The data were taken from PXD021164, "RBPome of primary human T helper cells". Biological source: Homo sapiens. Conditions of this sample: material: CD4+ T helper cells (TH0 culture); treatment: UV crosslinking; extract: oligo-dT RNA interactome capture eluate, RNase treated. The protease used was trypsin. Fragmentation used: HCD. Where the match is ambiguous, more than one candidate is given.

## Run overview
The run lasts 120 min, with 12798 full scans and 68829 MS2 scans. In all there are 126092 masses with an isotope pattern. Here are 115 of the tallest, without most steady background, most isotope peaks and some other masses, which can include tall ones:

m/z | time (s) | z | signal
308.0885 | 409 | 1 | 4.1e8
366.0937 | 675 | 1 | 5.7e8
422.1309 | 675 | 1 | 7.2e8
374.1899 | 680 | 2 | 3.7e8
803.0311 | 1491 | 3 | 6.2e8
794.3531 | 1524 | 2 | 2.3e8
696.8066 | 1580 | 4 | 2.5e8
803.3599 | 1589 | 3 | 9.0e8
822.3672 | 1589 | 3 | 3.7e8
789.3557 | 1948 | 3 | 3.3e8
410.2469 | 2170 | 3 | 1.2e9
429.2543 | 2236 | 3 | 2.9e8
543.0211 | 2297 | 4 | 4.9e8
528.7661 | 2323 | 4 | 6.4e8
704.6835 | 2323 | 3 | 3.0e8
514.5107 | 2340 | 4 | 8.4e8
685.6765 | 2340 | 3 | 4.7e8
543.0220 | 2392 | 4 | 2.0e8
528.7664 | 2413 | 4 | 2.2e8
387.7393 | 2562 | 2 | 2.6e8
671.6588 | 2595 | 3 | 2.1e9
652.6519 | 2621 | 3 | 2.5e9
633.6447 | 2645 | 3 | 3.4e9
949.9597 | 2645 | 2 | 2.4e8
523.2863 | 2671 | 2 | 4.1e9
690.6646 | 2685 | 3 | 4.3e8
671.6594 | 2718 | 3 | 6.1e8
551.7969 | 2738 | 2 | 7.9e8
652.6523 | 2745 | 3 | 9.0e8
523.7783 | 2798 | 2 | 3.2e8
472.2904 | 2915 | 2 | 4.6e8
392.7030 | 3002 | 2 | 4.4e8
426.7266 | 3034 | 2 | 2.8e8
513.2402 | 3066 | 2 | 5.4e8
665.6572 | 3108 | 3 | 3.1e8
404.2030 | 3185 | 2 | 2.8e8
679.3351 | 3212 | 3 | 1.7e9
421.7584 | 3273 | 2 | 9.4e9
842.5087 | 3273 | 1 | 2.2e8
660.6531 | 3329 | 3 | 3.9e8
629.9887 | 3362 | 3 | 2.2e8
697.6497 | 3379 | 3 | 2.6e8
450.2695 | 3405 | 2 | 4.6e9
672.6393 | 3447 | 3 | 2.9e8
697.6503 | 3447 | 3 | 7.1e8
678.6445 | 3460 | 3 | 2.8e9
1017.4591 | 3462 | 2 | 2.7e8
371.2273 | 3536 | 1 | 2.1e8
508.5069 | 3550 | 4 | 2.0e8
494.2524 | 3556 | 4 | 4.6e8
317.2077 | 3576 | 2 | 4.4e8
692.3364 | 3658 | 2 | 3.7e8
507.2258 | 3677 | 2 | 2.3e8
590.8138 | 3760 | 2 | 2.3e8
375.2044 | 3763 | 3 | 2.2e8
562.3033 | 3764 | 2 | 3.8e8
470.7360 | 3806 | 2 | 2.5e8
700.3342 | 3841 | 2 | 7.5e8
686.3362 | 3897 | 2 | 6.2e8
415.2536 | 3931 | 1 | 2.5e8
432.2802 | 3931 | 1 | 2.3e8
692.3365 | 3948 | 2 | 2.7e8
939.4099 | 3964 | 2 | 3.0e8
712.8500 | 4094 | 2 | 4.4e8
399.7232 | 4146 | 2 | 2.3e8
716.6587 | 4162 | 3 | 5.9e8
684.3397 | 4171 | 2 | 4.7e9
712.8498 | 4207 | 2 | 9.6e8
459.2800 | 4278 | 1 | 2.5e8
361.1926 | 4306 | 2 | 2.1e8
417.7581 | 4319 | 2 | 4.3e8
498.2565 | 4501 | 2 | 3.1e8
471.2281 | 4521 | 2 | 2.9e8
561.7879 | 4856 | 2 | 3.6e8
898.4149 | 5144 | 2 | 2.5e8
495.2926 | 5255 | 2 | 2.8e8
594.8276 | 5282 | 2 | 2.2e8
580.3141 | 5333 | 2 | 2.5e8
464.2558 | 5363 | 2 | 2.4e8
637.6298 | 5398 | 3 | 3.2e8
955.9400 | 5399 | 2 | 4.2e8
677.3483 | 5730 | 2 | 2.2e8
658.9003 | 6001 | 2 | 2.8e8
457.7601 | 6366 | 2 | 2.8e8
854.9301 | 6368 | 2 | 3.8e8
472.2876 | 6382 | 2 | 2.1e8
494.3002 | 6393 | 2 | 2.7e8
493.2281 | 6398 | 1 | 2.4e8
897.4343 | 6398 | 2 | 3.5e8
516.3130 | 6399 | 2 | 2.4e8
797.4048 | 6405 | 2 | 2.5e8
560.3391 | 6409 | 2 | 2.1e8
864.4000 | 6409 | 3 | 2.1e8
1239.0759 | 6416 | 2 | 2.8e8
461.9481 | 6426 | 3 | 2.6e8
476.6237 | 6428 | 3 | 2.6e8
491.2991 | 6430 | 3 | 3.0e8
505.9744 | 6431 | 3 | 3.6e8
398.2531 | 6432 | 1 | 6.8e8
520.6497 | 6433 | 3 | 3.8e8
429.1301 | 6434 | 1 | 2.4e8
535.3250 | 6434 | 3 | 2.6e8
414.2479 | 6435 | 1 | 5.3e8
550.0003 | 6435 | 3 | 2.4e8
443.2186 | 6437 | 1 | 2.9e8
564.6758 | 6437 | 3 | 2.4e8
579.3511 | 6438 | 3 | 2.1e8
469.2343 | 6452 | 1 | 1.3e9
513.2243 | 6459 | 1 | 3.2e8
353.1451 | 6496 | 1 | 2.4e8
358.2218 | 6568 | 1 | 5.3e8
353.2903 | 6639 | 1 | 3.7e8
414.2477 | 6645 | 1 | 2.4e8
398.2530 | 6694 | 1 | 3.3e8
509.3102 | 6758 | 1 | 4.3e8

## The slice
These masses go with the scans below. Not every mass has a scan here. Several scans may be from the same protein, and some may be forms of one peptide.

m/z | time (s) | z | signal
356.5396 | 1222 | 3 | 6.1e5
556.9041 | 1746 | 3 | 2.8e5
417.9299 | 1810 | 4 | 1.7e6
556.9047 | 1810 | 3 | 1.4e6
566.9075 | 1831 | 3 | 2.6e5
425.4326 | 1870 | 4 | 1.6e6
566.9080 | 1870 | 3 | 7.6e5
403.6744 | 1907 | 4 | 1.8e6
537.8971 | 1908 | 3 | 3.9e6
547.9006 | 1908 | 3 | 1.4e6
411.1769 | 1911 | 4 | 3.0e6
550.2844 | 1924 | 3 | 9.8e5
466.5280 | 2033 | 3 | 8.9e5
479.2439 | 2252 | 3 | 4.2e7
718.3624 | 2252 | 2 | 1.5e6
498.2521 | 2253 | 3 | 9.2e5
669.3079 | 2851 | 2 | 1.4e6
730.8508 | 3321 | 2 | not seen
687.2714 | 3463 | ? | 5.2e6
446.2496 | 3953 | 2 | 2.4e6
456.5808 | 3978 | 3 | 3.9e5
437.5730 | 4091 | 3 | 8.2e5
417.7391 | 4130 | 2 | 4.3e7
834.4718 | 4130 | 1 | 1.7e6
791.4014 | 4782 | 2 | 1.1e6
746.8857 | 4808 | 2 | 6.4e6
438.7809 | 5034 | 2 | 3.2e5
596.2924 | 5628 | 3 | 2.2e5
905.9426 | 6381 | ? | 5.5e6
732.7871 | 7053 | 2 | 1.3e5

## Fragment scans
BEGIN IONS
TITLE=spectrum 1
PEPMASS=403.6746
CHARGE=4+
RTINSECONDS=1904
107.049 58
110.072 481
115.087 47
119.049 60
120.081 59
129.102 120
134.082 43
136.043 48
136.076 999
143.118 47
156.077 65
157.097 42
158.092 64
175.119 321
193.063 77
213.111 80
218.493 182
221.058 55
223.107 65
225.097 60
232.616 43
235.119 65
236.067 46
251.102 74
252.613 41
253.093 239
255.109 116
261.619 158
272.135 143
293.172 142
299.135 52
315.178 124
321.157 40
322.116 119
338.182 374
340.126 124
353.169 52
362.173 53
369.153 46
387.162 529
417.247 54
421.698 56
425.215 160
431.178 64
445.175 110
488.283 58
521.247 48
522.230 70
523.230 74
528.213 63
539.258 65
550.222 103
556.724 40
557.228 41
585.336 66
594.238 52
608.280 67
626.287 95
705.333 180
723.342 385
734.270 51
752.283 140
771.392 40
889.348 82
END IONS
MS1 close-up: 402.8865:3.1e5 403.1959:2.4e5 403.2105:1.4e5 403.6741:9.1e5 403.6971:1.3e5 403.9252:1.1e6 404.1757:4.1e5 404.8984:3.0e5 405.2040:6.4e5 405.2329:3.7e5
Peptide: DRDYSDHPSGGSYR - firm, 99%
From: RNA-binding motif protein, X chromosome (RBMX, P38159) (or a close relative)
Peak identities:
* 110.072 = H immonium
* 136.076 = Y immonium
* 158.092 = y1-NH3
* 175.119 = y1
* 213.111 = y3++
* 223.107 = internal YS-CO
* 225.097 = internal DH-CO
* 232.616 = y4-H2O++
* 235.119 = internal HP
* 251.102 = internal YS
* 253.093 = internal DH
* 255.109 = b2-NH3
* 261.619 = y5-NH3++
* 272.135 = b2
* 299.135 = internal PSGG
* 321.157 = y2-NH3
* 322.116 = internal SDH-H2O
* 338.182 = y2
* 340.126 = internal SDH
* 353.169 = y7-H2O++
* 362.173 = y7++
* 369.153 = b3-H2O
* 387.162 = b3
* 421.698 = y8-H2O++
* 425.215 = y3
* 445.175 = b7++
* 521.247 = y5-H2O
* 522.230 = y5-NH3
* 528.213 = b9-H2O++
* 539.258 = y5
* 550.222 = b4
* 556.724 = b10-H2O++
* 557.228 = b10-H2O++ 13C
* 594.238 = b11++
* 608.280 = y6-H2O
* 626.287 = y6
* 705.333 = y7-H2O
* 723.342 = y7
* 734.270 = b6-H2O
* 752.283 = b6
* 889.348 = b7

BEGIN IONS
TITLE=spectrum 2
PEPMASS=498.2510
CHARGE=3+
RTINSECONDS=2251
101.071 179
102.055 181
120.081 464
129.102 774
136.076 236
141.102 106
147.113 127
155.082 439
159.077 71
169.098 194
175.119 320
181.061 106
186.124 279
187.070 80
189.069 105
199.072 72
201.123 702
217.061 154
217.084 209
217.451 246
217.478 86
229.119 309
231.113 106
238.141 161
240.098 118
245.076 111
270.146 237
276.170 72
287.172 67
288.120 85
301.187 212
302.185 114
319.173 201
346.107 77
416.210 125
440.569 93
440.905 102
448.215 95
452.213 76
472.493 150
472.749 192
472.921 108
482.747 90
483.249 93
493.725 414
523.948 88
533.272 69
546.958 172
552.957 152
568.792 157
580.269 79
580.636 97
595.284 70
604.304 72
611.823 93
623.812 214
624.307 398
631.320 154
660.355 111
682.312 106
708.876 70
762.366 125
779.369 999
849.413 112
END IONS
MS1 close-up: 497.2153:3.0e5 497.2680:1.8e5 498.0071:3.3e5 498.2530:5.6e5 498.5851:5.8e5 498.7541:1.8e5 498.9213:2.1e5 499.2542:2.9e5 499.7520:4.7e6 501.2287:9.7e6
Peptide: VEQATK(+57.02)PSFESGR - good, 90%
From: RNA-binding motif protein, X chromosome (RBMX, P38159)
Peak identities:
* 101.071 = Q immonium
* 102.055 = E immonium
* 120.081 = F immonium
* 175.119 = y1
* 201.123 = a2
* 229.119 = b2
* 319.173 = y3
* 448.215 = y4
* 482.747 = y8++
* 483.249 = y8++ 13C
* 533.272 = y9++
* 568.792 = y10++
* 595.284 = y5
* 623.812 = y11-H2O++
* 624.307 = y11-NH3++
* 682.312 = y6
* 779.369 = y7

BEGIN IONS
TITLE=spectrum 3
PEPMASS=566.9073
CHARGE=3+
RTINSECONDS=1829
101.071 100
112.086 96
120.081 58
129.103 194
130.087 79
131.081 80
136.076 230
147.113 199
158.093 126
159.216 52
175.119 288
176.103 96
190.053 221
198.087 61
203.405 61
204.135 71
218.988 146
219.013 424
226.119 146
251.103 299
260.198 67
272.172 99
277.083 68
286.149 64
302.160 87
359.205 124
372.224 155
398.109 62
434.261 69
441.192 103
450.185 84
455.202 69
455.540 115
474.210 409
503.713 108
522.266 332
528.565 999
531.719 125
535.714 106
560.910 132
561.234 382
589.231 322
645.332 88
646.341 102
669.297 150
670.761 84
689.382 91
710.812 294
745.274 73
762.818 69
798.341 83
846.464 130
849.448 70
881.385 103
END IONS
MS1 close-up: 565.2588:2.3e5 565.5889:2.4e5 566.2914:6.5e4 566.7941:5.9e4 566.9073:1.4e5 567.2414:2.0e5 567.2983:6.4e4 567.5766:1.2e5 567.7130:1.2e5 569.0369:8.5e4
Peptide: DYGH(+57.02)SSSRDDYPSR - speculative, 25% / DYGHSSSRD(+57.02)DYPSR - speculative, 5% / something else - fair, 70%
From: RNA-binding motif protein, X chromosome (RBMX, P38159) (or a close relative), if the peptide is right
Peak identities (top candidate):
* 112.086 = R-NH3 immonium
* 136.076 = Y immonium
* 158.093 = y1-NH3
* 175.119 = y1
* 251.103 = a2
* 359.205 = y3
* 455.202 = y11+++
* 455.540 = y11+++ 13C
* 474.210 = b8++
* 522.266 = y4
* 528.565 = y13+++
* 531.719 = b9++
* 560.910 = p-H2O+++
* 561.234 = p-NH3+++
* 589.231 = b10++
* 670.761 = b11++
* 710.812 = y12++
* 762.818 = b13++

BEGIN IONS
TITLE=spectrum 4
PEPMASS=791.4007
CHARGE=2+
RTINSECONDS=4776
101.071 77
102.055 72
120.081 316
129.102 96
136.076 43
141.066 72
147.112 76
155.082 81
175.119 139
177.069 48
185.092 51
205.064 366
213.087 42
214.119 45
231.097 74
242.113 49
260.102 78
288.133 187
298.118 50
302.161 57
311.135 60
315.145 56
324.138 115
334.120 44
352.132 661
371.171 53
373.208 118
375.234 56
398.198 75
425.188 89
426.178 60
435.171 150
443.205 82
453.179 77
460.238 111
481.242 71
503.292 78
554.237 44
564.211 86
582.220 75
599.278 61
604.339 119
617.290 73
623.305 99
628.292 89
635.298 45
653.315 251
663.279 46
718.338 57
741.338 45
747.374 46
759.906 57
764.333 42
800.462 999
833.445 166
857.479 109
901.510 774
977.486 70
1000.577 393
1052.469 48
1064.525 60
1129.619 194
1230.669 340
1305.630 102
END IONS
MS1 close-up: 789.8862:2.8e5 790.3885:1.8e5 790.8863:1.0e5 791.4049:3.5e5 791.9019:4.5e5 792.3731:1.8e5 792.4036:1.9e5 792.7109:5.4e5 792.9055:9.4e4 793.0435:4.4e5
Peptide: M(+15.99)GFTEVTPVTGASLR - firm, 99%
From: Double-stranded RNA-specific adenosine deaminase (ADAR, P55265)
Peak identities:
* 102.055 = E immonium
* 120.081 = F immonium
* 141.066 = b2-CH4SO
* 175.119 = y1
* 177.069 = a2
* 205.064 = b2
* 213.087 = internal TE-H2O
* 231.097 = internal TE
* 288.133 = b3-CH4SO
* 324.138 = a3
* 334.120 = b3-H2O
* 352.132 = b3
* 375.234 = y3
* 435.171 = b4-H2O
* 453.179 = b4
* 503.292 = y5
* 564.211 = b5-H2O
* 582.220 = b5
* 604.339 = y6
* 617.290 = b6-CH4SO
* 663.279 = b6-H2O
* 718.338 = b7-CH4SO
* 764.333 = b7-H2O
* 800.462 = y8
* 901.510 = y9
* 1000.577 = y10
* 1129.619 = y11
* 1230.669 = y12

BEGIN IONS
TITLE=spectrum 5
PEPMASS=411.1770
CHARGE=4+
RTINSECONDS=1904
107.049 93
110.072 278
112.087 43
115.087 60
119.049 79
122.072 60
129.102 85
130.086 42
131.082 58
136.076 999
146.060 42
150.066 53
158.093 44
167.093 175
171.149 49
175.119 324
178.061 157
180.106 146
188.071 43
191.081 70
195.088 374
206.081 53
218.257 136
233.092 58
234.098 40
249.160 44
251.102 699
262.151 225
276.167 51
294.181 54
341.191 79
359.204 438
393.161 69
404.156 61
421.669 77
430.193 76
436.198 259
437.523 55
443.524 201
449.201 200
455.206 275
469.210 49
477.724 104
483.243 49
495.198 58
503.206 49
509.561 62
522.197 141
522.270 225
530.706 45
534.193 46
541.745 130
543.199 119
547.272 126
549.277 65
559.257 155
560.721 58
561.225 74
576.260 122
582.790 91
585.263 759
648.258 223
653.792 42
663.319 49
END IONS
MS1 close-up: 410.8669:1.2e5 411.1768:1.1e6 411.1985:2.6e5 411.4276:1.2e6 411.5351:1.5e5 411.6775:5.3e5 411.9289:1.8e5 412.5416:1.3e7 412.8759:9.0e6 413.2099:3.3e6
Peptide: DYGHSSSRDDYPSR - firm, 99%
From: RNA-binding motif protein, X chromosome (RBMX, P38159) (or a close relative)
Peak identities:
* 110.072 = H immonium
* 112.087 = R-NH3 immonium
* 136.076 = Y immonium
* 158.093 = y1-NH3
* 167.093 = internal GH-CO
* 175.119 = y1
* 180.106 = y3++
* 195.088 = internal GH
* 251.102 = a2
* 262.151 = y2
* 341.191 = y3-H2O
* 359.204 = y3
* 436.198 = y11+++
* 455.206 = y12+++
* 503.206 = b9++
* 509.561 = y13+++
* 522.270 = y4
* 541.745 = y9++
* 560.721 = b10++
* 561.225 = b10++ 13C
* 576.260 = y10-H2O++
* 585.263 = y10++
* 653.792 = y11++

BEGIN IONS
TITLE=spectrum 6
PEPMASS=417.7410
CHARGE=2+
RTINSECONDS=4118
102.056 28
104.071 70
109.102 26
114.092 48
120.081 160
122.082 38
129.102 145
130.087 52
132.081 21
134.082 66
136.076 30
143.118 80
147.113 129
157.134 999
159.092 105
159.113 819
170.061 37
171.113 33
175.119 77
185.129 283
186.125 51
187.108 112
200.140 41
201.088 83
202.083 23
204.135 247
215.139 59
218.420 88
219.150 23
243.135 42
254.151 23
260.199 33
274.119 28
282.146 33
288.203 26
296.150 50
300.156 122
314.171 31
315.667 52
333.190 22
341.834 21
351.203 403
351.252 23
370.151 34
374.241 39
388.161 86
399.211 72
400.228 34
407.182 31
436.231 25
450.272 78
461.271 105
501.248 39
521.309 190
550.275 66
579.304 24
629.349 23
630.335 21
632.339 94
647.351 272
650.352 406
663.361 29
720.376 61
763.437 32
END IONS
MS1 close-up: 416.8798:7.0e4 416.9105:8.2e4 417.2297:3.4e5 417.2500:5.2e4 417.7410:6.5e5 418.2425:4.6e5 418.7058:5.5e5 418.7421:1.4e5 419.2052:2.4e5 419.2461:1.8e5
Peptide: ALEAVFGK - firm, 99%
From: RNA-binding motif protein, X chromosome (RBMX, P38159)
Peak identities:
* 102.056 = E immonium
* 120.081 = F immonium
* 129.102 = y1-H2O
* 130.087 = y1-NH3
* 143.118 = internal AV-CO
* 147.113 = y1
* 157.134 = a2
* 171.113 = internal AV
* 185.129 = b2
* 186.125 = y2-H2O
* 187.108 = y2-NH3
* 201.088 = internal EA
* 204.135 = y2
* 215.139 = internal LE-CO
* 243.135 = internal LE
* 282.146 = internal EAV-H2O
* 300.156 = internal EAV
* 314.171 = b3
* 333.190 = y3-H2O
* 351.203 = y3
* 450.272 = y4
* 521.309 = y5
* 632.339 = y6-H2O
* 650.352 = y6
* 763.437 = y7

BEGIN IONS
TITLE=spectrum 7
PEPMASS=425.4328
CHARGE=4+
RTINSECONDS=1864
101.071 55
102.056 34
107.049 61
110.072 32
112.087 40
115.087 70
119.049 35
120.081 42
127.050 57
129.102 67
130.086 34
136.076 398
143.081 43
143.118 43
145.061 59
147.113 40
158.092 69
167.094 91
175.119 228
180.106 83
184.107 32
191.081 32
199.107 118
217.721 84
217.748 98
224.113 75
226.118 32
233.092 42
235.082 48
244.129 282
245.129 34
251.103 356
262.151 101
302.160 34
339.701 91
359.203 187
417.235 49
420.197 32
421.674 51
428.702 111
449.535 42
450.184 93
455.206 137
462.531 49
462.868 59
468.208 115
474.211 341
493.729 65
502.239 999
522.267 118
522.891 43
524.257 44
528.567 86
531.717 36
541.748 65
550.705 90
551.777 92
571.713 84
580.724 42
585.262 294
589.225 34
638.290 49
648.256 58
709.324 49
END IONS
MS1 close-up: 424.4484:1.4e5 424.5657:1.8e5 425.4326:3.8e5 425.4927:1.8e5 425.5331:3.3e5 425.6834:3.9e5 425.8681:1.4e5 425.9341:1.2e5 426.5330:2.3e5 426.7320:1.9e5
Peptide: unknown

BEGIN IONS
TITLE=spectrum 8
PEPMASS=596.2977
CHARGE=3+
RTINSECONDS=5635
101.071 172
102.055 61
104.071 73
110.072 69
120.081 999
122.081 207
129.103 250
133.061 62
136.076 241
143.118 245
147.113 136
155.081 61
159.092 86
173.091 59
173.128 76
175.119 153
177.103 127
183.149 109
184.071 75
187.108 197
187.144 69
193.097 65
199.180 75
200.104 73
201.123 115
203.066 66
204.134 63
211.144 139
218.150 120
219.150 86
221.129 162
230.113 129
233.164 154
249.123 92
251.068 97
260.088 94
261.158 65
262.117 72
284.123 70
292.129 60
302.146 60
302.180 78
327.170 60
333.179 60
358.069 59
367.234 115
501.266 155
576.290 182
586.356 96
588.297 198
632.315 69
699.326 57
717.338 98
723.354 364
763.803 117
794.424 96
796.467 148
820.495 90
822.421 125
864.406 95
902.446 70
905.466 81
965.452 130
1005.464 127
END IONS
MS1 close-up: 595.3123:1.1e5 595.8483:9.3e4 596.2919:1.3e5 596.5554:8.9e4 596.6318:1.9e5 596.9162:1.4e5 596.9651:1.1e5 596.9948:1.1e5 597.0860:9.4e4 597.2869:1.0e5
Peptide: (+57.02)-SRGFAFVTFESPADAK - fair, 65% / something else - speculative, 35%
From: RNA-binding motif protein, X chromosome (RBMX, P38159) (or a close relative), if the peptide is right
Peak identities:
* 102.055 = E immonium
* 120.081 = F immonium
* 129.103 = y1-H2O
* 147.113 = y1
* 201.123 = y2-NH3
* 218.150 = y2
* 284.123 = internal PAD
* 333.179 = y3
* 501.266 = y5
* 576.290 = b5
* 588.297 = y6
* 699.326 = y7-H2O
* 717.338 = y7
* 723.354 = b6
* 794.424 = a7
* 822.421 = b7
* 864.406 = y8
* 905.466 = b8-H2O
* 965.452 = y9

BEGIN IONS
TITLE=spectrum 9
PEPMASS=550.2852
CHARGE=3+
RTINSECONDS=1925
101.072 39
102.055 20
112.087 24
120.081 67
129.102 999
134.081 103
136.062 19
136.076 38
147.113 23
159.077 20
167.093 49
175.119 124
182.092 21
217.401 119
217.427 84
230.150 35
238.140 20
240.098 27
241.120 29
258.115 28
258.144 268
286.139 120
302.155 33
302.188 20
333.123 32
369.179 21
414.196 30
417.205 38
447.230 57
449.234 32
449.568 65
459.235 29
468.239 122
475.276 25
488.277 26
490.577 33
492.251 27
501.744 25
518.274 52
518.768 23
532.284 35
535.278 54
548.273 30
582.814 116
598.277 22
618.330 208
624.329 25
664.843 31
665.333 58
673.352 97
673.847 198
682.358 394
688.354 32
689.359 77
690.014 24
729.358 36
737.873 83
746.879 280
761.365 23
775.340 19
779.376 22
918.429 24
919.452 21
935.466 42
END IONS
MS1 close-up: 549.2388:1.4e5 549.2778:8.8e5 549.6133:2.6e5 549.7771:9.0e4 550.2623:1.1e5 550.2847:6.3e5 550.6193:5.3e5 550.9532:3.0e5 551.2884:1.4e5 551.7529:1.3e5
Compared with scan 2, this peptide measures about 156.10 Da heavier. Recurring here: that scan's y1. Shifted by that mass: that scan's y3 to 475.276 (y4 here), y7 to 935.466 (y8 here).
Peptide: (+57.02)-VEQATKPSFESGRR - fair, 80% / something else - speculative, 20%
From: RNA-binding motif protein, X chromosome (RBMX, P38159), if the peptide is right
Peak identities:
* 101.072 = Q immonium
* 102.055 = E immonium
* 112.087 = R-NH3 immonium
* 120.081 = F immonium
* 129.102 = a1
* 175.119 = y1
* 230.150 = internal TK
* 238.140 = y4++
* 258.144 = a2
* 286.139 = b2
* 414.196 = b3
* 459.235 = y8-H2O++
* 468.239 = y8++
* 475.276 = y4
* 532.284 = y9++
* 582.814 = y10++
* 618.330 = y11++
* 673.352 = y12-H2O++
* 673.847 = y12-NH3++
* 682.358 = y12++
* 729.358 = b13-NH3++
* 737.873 = b13++
* 746.879 = y13++
* 918.429 = y8-NH3
* 935.466 = y8

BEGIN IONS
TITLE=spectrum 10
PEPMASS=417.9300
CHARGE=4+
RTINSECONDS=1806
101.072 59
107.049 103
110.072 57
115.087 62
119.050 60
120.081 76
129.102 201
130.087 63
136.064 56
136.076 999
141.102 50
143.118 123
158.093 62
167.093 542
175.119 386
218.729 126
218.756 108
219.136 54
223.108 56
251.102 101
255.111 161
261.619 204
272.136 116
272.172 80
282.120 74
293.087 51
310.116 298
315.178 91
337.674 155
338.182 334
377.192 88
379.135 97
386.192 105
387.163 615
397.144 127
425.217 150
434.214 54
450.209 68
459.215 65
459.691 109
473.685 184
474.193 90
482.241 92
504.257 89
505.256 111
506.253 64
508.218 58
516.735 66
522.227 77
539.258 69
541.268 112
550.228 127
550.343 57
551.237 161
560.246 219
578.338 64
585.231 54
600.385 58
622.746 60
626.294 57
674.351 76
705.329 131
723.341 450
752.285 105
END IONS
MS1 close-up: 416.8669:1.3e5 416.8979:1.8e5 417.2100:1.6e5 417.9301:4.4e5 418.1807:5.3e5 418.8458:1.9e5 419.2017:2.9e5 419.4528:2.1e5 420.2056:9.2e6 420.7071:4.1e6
Relative to scan 1, the neutral mass is about 57.02 Da heavier. Shared peaks include that scan's b4, b6, y1, y2, y3, y5, y6 and y7. Moved by the same mass, divided by the ion's charge: scan 1's b7++ to 473.685, b11++ to 622.746.
Peptide: DRDYSDH(+57.02)PSGGSYR - good, 90%
From: RNA-binding motif protein, X chromosome (RBMX, P38159) (or a close relative)
Peak identities:
* 110.072 = H immonium
* 136.076 = Y immonium
* 158.093 = y1-NH3
* 175.119 = y1
* 223.108 = internal YS-CO
* 251.102 = internal YS
* 255.111 = b2-NH3
* 261.619 = y5-NH3++
* 272.136 = b2
* 282.120 = internal DH(+57.02)-CO
* 310.116 = internal DH(+57.02)
* 338.182 = y2
* 379.135 = internal SDH(+57.02)-H2O
* 387.163 = b3
* 397.144 = internal SDH(+57.02)
* 425.217 = y3
* 450.209 = y8-H2O++
* 459.215 = y8++
* 473.685 = b7++
* 482.241 = y4
* 508.218 = y9-NH3++
* 516.735 = y9++
* 522.227 = y5-NH3
* 539.258 = y5
* 550.228 = b4
* 551.237 = y10-H2O++
* 560.246 = y10++
* 585.231 = b10-H2O++
* 622.746 = b11++
* 626.294 = y6
* 705.329 = y7-H2O
* 723.341 = y7
* 752.285 = b6

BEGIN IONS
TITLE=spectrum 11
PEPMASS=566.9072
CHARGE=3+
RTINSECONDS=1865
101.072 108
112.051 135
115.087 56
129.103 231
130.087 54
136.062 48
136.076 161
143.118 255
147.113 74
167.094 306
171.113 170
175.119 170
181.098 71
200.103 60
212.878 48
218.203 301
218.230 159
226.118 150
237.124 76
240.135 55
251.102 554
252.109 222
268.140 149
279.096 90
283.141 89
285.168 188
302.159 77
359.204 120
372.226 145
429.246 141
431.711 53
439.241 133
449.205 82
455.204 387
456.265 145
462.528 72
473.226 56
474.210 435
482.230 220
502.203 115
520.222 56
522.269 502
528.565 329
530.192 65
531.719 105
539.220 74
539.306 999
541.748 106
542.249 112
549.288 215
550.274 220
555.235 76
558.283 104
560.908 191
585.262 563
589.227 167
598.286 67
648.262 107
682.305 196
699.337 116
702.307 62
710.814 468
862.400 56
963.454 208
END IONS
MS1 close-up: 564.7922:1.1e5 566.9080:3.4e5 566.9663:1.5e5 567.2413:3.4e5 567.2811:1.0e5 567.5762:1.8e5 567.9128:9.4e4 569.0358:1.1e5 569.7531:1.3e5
Relative to scan 5, this peptide measures about 57.02 Da heavier. The peaks in common include that scan's y1, y3, y4, y9++ and y10++. Moved by the same mass, divided by the ion's charge: that scan's b9++ to 531.719, b10++ to 589.227, y11++ to 682.305, y11+++ to 455.204, y13+++ to 528.565.
Peptide: DYGH(+57.02)SSSRDDYPSR - good, 90%
From: RNA-binding motif protein, X chromosome (RBMX, P38159) (or a close relative)
Peak identities:
* 136.076 = Y immonium
* 175.119 = y1
* 251.102 = a2
* 279.096 = b2
* 359.204 = y3
* 455.204 = y11+++
* 474.210 = b8++
* 502.203 = a4
* 522.269 = y4
* 528.565 = y13+++
* 530.192 = b4
* 531.719 = b9++
* 541.748 = y9++
* 542.249 = y9++ 13C
* 560.908 = p-H2O+++
* 585.262 = y10++
* 589.227 = b10++
* 682.305 = y11++
* 702.307 = y12-NH3++
* 710.814 = y12++

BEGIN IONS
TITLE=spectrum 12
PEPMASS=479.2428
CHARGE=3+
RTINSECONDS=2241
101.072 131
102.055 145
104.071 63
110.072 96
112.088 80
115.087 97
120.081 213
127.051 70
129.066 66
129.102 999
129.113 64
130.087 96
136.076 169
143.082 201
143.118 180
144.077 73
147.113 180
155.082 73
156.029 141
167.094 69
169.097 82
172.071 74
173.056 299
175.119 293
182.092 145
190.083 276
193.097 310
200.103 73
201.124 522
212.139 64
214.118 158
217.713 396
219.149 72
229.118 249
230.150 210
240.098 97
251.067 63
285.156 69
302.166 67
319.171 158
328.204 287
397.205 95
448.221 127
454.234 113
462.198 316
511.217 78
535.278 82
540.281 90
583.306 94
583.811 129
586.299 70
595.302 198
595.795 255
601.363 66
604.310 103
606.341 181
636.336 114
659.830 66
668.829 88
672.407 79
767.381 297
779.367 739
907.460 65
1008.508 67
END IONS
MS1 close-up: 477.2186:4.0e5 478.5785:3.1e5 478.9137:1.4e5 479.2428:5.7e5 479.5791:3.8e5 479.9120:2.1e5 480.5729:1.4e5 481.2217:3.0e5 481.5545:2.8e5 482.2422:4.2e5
Against scan 2, this peptide measures about 57.02 Da lighter. The peaks in common include scan 2's b2, y1, y3, y4 and y7. Shifted by that mass, divided by the ion's charge: that scan's y8++ to 454.234, y10++ to 540.281.
Peptide: VEQATKPSFESGR - firm, 99%
From: RNA-binding motif protein, X chromosome (RBMX, P38159)
Peak identities:
* 101.072 = Q immonium
* 102.055 = E immonium
* 112.088 = R-NH3 immonium
* 120.081 = F immonium
* 129.113 = R immonium
* 175.119 = y1
* 201.124 = a2
* 229.118 = b2
* 319.171 = y3
* 448.221 = y4
* 454.234 = y8++
* 540.281 = y10++
* 595.302 = y11-H2O++
* 595.795 = y11-NH3++
* 604.310 = y11++
* 659.830 = y12-H2O++
* 668.829 = y12++
* 779.367 = y7
* 907.460 = y8
* 1008.508 = y9
Apparently also in the isolation window: AAAAAAALQAK (2+), giving b2 143.082, y1 147.113, b3 214.118, b4 285.156, y6 601.363, y7 672.407

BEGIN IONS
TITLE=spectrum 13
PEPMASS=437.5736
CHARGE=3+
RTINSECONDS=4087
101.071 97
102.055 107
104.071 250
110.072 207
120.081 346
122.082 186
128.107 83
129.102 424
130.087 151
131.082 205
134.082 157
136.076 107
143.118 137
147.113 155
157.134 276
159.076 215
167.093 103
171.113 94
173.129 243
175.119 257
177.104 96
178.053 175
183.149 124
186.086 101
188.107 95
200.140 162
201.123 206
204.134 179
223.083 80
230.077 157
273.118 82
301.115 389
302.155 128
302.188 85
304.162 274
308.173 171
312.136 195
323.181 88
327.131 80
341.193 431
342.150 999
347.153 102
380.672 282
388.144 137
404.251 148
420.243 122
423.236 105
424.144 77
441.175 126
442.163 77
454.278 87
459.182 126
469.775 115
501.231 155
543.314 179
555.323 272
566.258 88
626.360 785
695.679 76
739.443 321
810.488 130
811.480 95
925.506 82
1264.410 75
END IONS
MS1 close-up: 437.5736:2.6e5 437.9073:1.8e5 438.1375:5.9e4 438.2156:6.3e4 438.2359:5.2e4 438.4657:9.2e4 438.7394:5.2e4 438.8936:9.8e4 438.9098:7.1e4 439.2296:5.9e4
Peptide: ISANDAIATLHGK - firm, 99%
From: RNA-binding protein 45 (RBM45, Q8IUH3)
Peak identities:
* 110.072 = H immonium
* 129.102 = y1-H2O
* 130.087 = y1-NH3
* 147.113 = y1
* 173.129 = a2
* 201.123 = b2
* 204.134 = y2
* 273.118 = internal SAN
* 301.115 = internal AND
* 308.173 = internal LHG
* 323.181 = y3-H2O
* 341.193 = y3
* 388.144 = internal SAND
* 423.236 = internal ATLH
* 454.278 = y4
* 501.231 = b5
* 555.323 = y5
* 626.360 = y6
* 739.443 = y7
* 810.488 = y8
* 925.506 = y9

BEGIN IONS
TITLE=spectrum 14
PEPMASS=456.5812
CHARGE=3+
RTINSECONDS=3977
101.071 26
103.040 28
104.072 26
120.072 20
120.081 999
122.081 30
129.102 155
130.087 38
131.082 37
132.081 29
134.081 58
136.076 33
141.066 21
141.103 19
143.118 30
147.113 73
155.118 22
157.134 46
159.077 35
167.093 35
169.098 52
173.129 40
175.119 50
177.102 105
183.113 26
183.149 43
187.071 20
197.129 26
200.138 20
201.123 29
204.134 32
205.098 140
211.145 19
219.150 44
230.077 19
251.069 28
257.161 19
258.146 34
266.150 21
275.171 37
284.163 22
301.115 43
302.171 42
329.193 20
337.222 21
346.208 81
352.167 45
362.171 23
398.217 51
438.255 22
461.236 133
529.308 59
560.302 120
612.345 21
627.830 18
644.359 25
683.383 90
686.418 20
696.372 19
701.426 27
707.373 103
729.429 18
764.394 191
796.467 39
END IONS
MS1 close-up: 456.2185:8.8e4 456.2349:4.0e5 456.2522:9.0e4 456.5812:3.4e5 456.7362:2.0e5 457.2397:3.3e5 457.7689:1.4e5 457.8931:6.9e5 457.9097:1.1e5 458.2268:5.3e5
Peptide: ISANDAIATLH(+57.02)GK - tentative, 40% / something else - tentative, 60%
From: RNA-binding protein 45 (RBM45, Q8IUH3), if the peptide is right
Peak identities:
* 129.102 = y1-H2O
* 130.087 = y1-NH3
* 147.113 = y1
* 173.129 = a2
* 183.113 = b2-H2O
* 201.123 = b2
* 204.134 = y2
* 398.217 = y3
* 612.345 = y5
* 627.830 = y12++
* 683.383 = y6
* 796.467 = y7

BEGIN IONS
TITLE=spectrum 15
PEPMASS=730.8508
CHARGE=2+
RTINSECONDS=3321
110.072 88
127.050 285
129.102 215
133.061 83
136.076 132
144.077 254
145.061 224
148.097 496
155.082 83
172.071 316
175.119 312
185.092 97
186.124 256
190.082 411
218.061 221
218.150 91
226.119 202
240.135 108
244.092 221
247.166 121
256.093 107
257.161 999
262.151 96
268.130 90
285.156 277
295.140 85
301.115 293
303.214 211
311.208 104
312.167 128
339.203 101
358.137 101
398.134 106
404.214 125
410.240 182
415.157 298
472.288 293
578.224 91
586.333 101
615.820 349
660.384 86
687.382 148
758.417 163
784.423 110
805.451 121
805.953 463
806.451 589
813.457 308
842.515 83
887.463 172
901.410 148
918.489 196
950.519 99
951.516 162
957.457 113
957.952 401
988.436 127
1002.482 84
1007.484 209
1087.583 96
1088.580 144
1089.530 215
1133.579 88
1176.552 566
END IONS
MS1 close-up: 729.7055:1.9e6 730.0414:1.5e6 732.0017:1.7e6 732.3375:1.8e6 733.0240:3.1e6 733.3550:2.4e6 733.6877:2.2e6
Peptide: (+57.02)-NLSSDEATNPISR - good, 85% / something else - speculative, 15%
From: FMR1-interacting protein NUFIP2 (NUFIP2, Q7Z417)
Peak identities:
* 144.077 = a1
* 172.071 = b1
* 175.119 = y1
* 257.161 = a2
* 262.151 = y2
* 268.130 = b2-NH3
* 285.156 = b2
* 472.288 = y4
* 586.333 = y5
* 687.382 = y6
* 758.417 = y7
* 887.463 = y8
* 1002.482 = y9
* 1089.530 = y10
* 1176.552 = y11

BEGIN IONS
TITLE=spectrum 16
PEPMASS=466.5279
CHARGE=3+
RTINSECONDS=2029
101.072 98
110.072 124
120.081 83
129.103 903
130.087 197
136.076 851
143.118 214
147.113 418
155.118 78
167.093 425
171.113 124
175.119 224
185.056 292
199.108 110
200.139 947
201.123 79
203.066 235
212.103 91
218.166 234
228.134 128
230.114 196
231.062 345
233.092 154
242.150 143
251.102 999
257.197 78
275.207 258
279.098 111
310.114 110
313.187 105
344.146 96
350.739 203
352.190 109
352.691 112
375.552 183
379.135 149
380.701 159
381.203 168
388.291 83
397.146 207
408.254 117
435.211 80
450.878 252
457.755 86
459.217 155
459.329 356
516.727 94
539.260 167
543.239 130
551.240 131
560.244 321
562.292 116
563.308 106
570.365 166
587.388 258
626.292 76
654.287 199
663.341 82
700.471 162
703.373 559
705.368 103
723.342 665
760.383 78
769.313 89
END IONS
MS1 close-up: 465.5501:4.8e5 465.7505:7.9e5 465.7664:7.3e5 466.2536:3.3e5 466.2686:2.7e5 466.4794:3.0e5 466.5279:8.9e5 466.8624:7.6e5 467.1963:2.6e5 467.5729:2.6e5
Against scan 1, this peptide measures about 214.11 Da lighter. Recurring here: scan 1's y1, y5, y6 and y7.
Peptide: DYSDH(+57.02)PSGGSYR - fair, 75% / something else - speculative, 25%
From: RNA-binding motif protein, X chromosome (RBMX, P38159) (or a close relative), if the peptide is right
Peak identities:
* 110.072 = H immonium
* 136.076 = Y immonium
* 175.119 = y1
* 251.102 = a2
* 279.098 = b2
* 379.135 = internal SDH(+57.02)-H2O
* 397.146 = internal SDH(+57.02)
* 459.217 = y8++
* 516.727 = y9++
* 539.260 = y5
* 551.240 = y10-H2O++
* 560.244 = y10++
* 626.292 = y6
* 723.342 = y7

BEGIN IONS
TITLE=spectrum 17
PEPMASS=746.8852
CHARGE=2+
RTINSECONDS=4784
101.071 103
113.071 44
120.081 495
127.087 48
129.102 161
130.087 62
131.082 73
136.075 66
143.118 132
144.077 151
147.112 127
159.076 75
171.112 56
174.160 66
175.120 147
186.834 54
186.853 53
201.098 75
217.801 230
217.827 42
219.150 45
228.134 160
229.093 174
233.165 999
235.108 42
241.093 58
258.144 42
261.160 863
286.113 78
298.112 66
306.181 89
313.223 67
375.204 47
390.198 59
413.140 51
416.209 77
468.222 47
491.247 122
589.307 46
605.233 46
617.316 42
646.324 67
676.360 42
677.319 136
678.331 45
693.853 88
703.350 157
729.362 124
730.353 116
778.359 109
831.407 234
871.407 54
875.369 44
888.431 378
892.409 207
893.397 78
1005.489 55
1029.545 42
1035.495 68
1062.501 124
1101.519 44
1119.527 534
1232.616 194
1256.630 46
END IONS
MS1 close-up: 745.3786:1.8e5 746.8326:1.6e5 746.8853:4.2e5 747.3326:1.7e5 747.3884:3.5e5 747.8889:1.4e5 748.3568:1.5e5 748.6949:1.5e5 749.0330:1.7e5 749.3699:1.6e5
Peptide: LFIGGLNTE(+57.02)TNEK - good, 90%
From: RNA-binding motif protein, X chromosome (RBMX, P38159) (or a close relative)
Peak identities:
* 120.081 = F immonium
* 129.102 = y1-H2O
* 130.087 = y1-NH3
* 143.118 = internal IG-CO
* 147.112 = y1
* 171.112 = internal IG
* 228.134 = internal LN
* 233.165 = a2
* 258.144 = y2-H2O
* 261.160 = b2
* 375.204 = internal FIGG
* 390.198 = y3
* 491.247 = y4
* 677.319 = y5
* 778.359 = y6
* 875.369 = y7-NH3
* 892.409 = y7
* 1005.489 = y8
* 1062.501 = y9
* 1101.519 = y10-H2O
* 1119.527 = y10
* 1232.616 = y11

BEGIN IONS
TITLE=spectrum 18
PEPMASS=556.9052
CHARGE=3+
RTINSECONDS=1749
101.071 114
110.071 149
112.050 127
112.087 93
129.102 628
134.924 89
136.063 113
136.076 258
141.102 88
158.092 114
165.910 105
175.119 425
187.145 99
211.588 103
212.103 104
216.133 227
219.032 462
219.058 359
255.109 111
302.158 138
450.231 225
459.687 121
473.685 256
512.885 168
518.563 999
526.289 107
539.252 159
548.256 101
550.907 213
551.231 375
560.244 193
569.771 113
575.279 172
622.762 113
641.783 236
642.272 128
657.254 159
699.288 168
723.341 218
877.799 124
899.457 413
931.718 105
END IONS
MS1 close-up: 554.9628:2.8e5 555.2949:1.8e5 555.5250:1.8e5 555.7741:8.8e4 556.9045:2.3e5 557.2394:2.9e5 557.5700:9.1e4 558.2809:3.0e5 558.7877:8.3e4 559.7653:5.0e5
Same neutral mass as scan 10, at another charge. The peaks in common include that scan's b7++, y1, y5, y7 and y10++.
Peptide: DRDYSDH(+57.02)PSGGSYR - tentative, 55% / DRDYSD(+57.02)HPSGGSYR - speculative, 15% / something else - speculative, 30%
From: RNA-binding motif protein, X chromosome (RBMX, P38159) (or a close relative), if the peptide is right
Peak identities (top candidate):
* 110.071 = H immonium
* 112.087 = R-NH3 immonium
* 136.076 = Y immonium
* 158.092 = y1-NH3
* 175.119 = y1
* 255.109 = b2-NH3
* 473.685 = b7++
* 518.563 = y13+++
* 539.252 = y5
* 550.907 = p-H2O+++
* 551.231 = p-NH3+++
* 560.244 = y10++
* 641.783 = y11++
* 657.254 = b12-H2O++
* 699.288 = y12++
* 723.341 = y7

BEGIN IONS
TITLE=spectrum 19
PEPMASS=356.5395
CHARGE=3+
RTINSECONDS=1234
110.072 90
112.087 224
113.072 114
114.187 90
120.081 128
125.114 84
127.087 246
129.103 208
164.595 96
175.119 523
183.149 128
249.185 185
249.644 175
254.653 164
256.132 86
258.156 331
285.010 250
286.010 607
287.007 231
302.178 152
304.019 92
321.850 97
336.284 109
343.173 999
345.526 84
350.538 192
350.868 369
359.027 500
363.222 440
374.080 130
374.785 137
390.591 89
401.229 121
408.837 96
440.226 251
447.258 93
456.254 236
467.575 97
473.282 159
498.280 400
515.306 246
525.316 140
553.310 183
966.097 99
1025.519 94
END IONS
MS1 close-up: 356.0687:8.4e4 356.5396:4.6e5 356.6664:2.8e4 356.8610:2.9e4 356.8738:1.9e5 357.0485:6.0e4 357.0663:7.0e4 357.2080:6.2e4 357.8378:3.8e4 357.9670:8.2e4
Peptide: RE(+57.02)PLPSRR - fair, 80% / (+57.02)-REPLPSRR - speculative, 10%
From: RNA-binding motif protein, X chromosome (RBMX, P38159) (or a close relative)
Peak identities (top candidate):
* 112.087 = R-NH3 immonium
* 175.119 = y1
* 249.644 = y4-NH3++
* 258.156 = y4++
* 343.173 = b2
* 350.538 = p-H2O+++
* 350.868 = p-NH3+++
* 363.222 = y6++
* 401.229 = y3-NH3
* 440.226 = b3
* 456.254 = y7++
* 498.280 = y4-NH3
* 515.306 = y4
* 525.316 = a4
* 553.310 = b4

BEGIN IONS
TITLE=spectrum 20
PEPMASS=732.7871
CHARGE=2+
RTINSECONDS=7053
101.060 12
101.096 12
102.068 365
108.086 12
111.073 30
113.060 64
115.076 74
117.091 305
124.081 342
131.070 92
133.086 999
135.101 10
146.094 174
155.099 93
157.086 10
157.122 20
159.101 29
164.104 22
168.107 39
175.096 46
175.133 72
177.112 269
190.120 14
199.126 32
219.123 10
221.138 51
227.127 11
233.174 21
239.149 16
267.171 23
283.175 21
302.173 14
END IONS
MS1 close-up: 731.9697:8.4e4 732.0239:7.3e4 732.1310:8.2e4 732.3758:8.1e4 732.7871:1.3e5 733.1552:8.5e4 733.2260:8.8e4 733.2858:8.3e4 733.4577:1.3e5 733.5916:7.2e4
Peptide: no confident match

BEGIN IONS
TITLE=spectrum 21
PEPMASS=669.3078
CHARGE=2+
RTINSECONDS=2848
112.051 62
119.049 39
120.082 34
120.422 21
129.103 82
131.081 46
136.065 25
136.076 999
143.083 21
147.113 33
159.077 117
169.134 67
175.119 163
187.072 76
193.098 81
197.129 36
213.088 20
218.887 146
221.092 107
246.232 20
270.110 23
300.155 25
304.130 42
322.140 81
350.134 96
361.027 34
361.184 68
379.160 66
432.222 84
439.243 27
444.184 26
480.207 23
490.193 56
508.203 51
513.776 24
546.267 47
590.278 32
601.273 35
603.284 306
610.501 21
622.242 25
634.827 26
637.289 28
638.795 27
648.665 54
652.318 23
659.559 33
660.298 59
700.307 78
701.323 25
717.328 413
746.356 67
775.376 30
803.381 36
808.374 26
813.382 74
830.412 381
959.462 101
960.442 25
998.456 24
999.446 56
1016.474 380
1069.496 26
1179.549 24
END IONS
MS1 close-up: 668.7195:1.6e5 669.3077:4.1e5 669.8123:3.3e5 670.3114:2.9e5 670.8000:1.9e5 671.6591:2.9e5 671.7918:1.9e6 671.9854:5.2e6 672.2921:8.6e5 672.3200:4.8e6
Peptide: TGYGELNGNAGER - firm, 99%
From: FMR1-interacting protein NUFIP2 (NUFIP2, Q7Z417)
Peak identities:
* 131.081 = a2
* 136.076 = Y immonium
* 159.077 = b2
* 175.119 = y1
* 187.072 = internal GE
* 193.098 = internal GY-CO
* 221.092 = internal GY
* 300.155 = internal GEL
* 304.130 = b3-H2O
* 322.140 = b3
* 350.134 = internal YGE
* 361.184 = y3
* 379.160 = b4
* 432.222 = y4
* 480.207 = a5
* 490.193 = b5-H2O
* 508.203 = b5
* 546.267 = y5
* 590.278 = y11++
* 603.284 = y6
* 660.298 = p-H2O++
* 700.307 = y7-NH3
* 717.328 = y7
* 813.382 = y8-NH3
* 830.412 = y8
* 959.462 = y9
* 998.456 = y10-H2O
* 999.446 = y10-NH3
* 1016.474 = y10
* 1179.549 = y11

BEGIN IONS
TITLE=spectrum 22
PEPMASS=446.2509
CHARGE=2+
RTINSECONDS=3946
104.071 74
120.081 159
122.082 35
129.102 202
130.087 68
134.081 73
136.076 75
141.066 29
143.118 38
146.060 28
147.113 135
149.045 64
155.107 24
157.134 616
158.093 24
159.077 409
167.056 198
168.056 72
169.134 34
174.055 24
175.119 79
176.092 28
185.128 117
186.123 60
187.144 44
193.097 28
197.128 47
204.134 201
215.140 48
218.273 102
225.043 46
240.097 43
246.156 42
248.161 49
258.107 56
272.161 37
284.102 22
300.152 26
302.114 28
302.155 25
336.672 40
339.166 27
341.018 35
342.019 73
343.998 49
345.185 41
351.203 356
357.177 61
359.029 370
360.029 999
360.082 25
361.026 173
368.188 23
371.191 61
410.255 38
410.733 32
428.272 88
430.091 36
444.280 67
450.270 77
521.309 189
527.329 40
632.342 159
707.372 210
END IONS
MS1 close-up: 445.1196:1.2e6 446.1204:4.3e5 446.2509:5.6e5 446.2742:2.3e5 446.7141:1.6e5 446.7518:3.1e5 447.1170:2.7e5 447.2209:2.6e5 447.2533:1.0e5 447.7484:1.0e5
Compared with scan 6, this peptide measures about 57.02 Da heavier. Recurring here: scan 6's b2, y1, y2, y3, y4 and y5. Shifted by that mass: that scan's b3 to 371.191, y6 to 707.372.
Peptide: ALE(+57.02)AVFGK - good, 85% / something else - speculative, 15%
From: RNA-binding motif protein, X chromosome (RBMX, P38159)
Peak identities:
* 120.081 = F immonium
* 129.102 = y1-H2O
* 130.087 = y1-NH3
* 147.113 = y1
* 157.134 = a2
* 185.128 = b2
* 186.123 = y2-H2O
* 204.134 = y2
* 339.166 = internal E(+57.02)AV-H2O
* 345.185 = y6-H2O++
* 351.203 = y3
* 357.177 = internal E(+57.02)AV
* 371.191 = b3
* 410.733 = y7++
* 450.270 = y4
* 521.309 = y5
* 707.372 = y6

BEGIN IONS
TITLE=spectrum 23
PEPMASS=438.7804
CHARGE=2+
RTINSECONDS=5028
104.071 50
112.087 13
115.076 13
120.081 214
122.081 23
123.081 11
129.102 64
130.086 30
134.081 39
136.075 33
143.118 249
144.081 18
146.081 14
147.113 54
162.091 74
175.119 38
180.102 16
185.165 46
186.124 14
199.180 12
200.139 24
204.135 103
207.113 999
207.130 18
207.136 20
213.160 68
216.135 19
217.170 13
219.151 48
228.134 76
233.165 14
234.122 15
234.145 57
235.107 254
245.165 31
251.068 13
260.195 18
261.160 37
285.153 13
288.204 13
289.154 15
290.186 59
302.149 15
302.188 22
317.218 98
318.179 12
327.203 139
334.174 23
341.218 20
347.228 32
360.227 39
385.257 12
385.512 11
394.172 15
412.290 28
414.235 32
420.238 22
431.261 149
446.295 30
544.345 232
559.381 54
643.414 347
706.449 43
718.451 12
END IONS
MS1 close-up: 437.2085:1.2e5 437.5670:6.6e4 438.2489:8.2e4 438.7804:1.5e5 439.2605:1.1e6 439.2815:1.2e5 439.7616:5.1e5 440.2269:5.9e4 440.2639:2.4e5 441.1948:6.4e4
Peptide: (+57.02)-IFLVISK - good, 90%
From: RNA-binding protein 45 (RBM45, Q8IUH3)
Peak identities:
* 120.081 = F immonium
* 129.102 = y1-H2O
* 130.086 = y1-NH3
* 143.118 = a1
* 147.113 = y1
* 216.135 = y2-H2O
* 234.145 = y2
* 290.186 = a2
* 318.179 = b2
* 347.228 = y3
* 360.227 = internal FLV
* 431.261 = b3
* 446.295 = y4
* 559.381 = y5
* 643.414 = b5
* 706.449 = y6

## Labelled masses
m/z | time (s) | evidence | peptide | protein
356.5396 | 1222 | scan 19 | RE(+57.02)PLPSRR (site uncertain) | RBMX (or a close relative)
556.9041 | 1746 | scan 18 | DRDYSDH(+57.02)PSGGSYR (uncertain) | RBMX (or a close relative), if the peptide is right
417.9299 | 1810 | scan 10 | DRDYSDH(+57.02)PSGGSYR | RBMX (or a close relative)
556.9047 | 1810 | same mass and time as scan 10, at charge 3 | DRDYSDH(+57.02)PSGGSYR | RBMX (or a close relative)
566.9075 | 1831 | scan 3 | DYGH(+57.02)SSSRDDYPSR (only a guess) | RBMX (or a close relative), if the peptide is right
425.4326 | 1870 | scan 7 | not assigned | -
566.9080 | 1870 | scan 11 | DYGH(+57.02)SSSRDDYPSR | RBMX (or a close relative)
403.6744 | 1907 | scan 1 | DRDYSDHPSGGSYR | RBMX (or a close relative)
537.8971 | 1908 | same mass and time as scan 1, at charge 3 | DRDYSDHPSGGSYR | RBMX (or a close relative)
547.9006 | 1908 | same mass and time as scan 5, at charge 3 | DYGHSSSRDDYPSR | RBMX (or a close relative)
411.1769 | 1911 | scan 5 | DYGHSSSRDDYPSR | RBMX (or a close relative)
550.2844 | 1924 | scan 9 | (+57.02)-VEQATKPSFESGRR (uncertain) | RBMX, if the peptide is right
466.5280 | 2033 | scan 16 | DYSDH(+57.02)PSGGSYR (uncertain) | RBMX (or a close relative), if the peptide is right
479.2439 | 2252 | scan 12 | VEQATKPSFESGR | RBMX
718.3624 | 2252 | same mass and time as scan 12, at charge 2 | VEQATKPSFESGR | RBMX
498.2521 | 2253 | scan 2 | VEQATK(+57.02)PSFESGR | RBMX
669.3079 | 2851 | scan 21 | TGYGELNGNAGER | NUFIP2
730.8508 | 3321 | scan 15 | (+57.02)-NLSSDEATNPISR | NUFIP2
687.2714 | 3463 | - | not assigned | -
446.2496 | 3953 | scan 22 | ALE(+57.02)AVFGK | RBMX
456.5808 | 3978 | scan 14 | ISANDAIATLH(+57.02)GK (only a guess) | RBM45, if the peptide is right
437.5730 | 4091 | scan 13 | ISANDAIATLHGK | RBM45
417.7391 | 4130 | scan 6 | ALEAVFGK | RBMX
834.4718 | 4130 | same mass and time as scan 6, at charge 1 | ALEAVFGK | RBMX
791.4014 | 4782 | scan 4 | M(+15.99)GFTEVTPVTGASLR | ADAR
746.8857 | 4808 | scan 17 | LFIGGLNTE(+57.02)TNEK | RBMX (or a close relative)
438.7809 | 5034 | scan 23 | (+57.02)-IFLVISK | RBM45
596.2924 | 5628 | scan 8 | (+57.02)-SRGFAFVTFESPADAK (uncertain) | RBMX (or a close relative), if the peptide is right
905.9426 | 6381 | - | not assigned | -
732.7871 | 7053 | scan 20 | not assigned | -

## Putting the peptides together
- Scans 1, 2, 5, 6, 10, 11, 12, 17, 19 and 22: 6 peptides of RNA-binding motif protein, X chromosome (RBMX, P38159). These scans cover residues 10-30, 81-93, 196-203, 245-258 and 269-282 of its 391 residues. 4 of the peptides could also come from a close relative. Scans 3, 8, 9, 16 and 18 may belong here too.
- Scans 13 and 23: 2 peptides of RNA-binding protein 45 (RBM45, Q8IUH3). These scans cover residues 28-34 and 438-450 of its 476 residues. Scan 14 may belong here too.
- Scans 15 and 21: 2 peptides of FMR1-interacting protein NUFIP2 (NUFIP2, Q7Z417). These scans cover residues 92-104 and 110-122 of its 695 residues.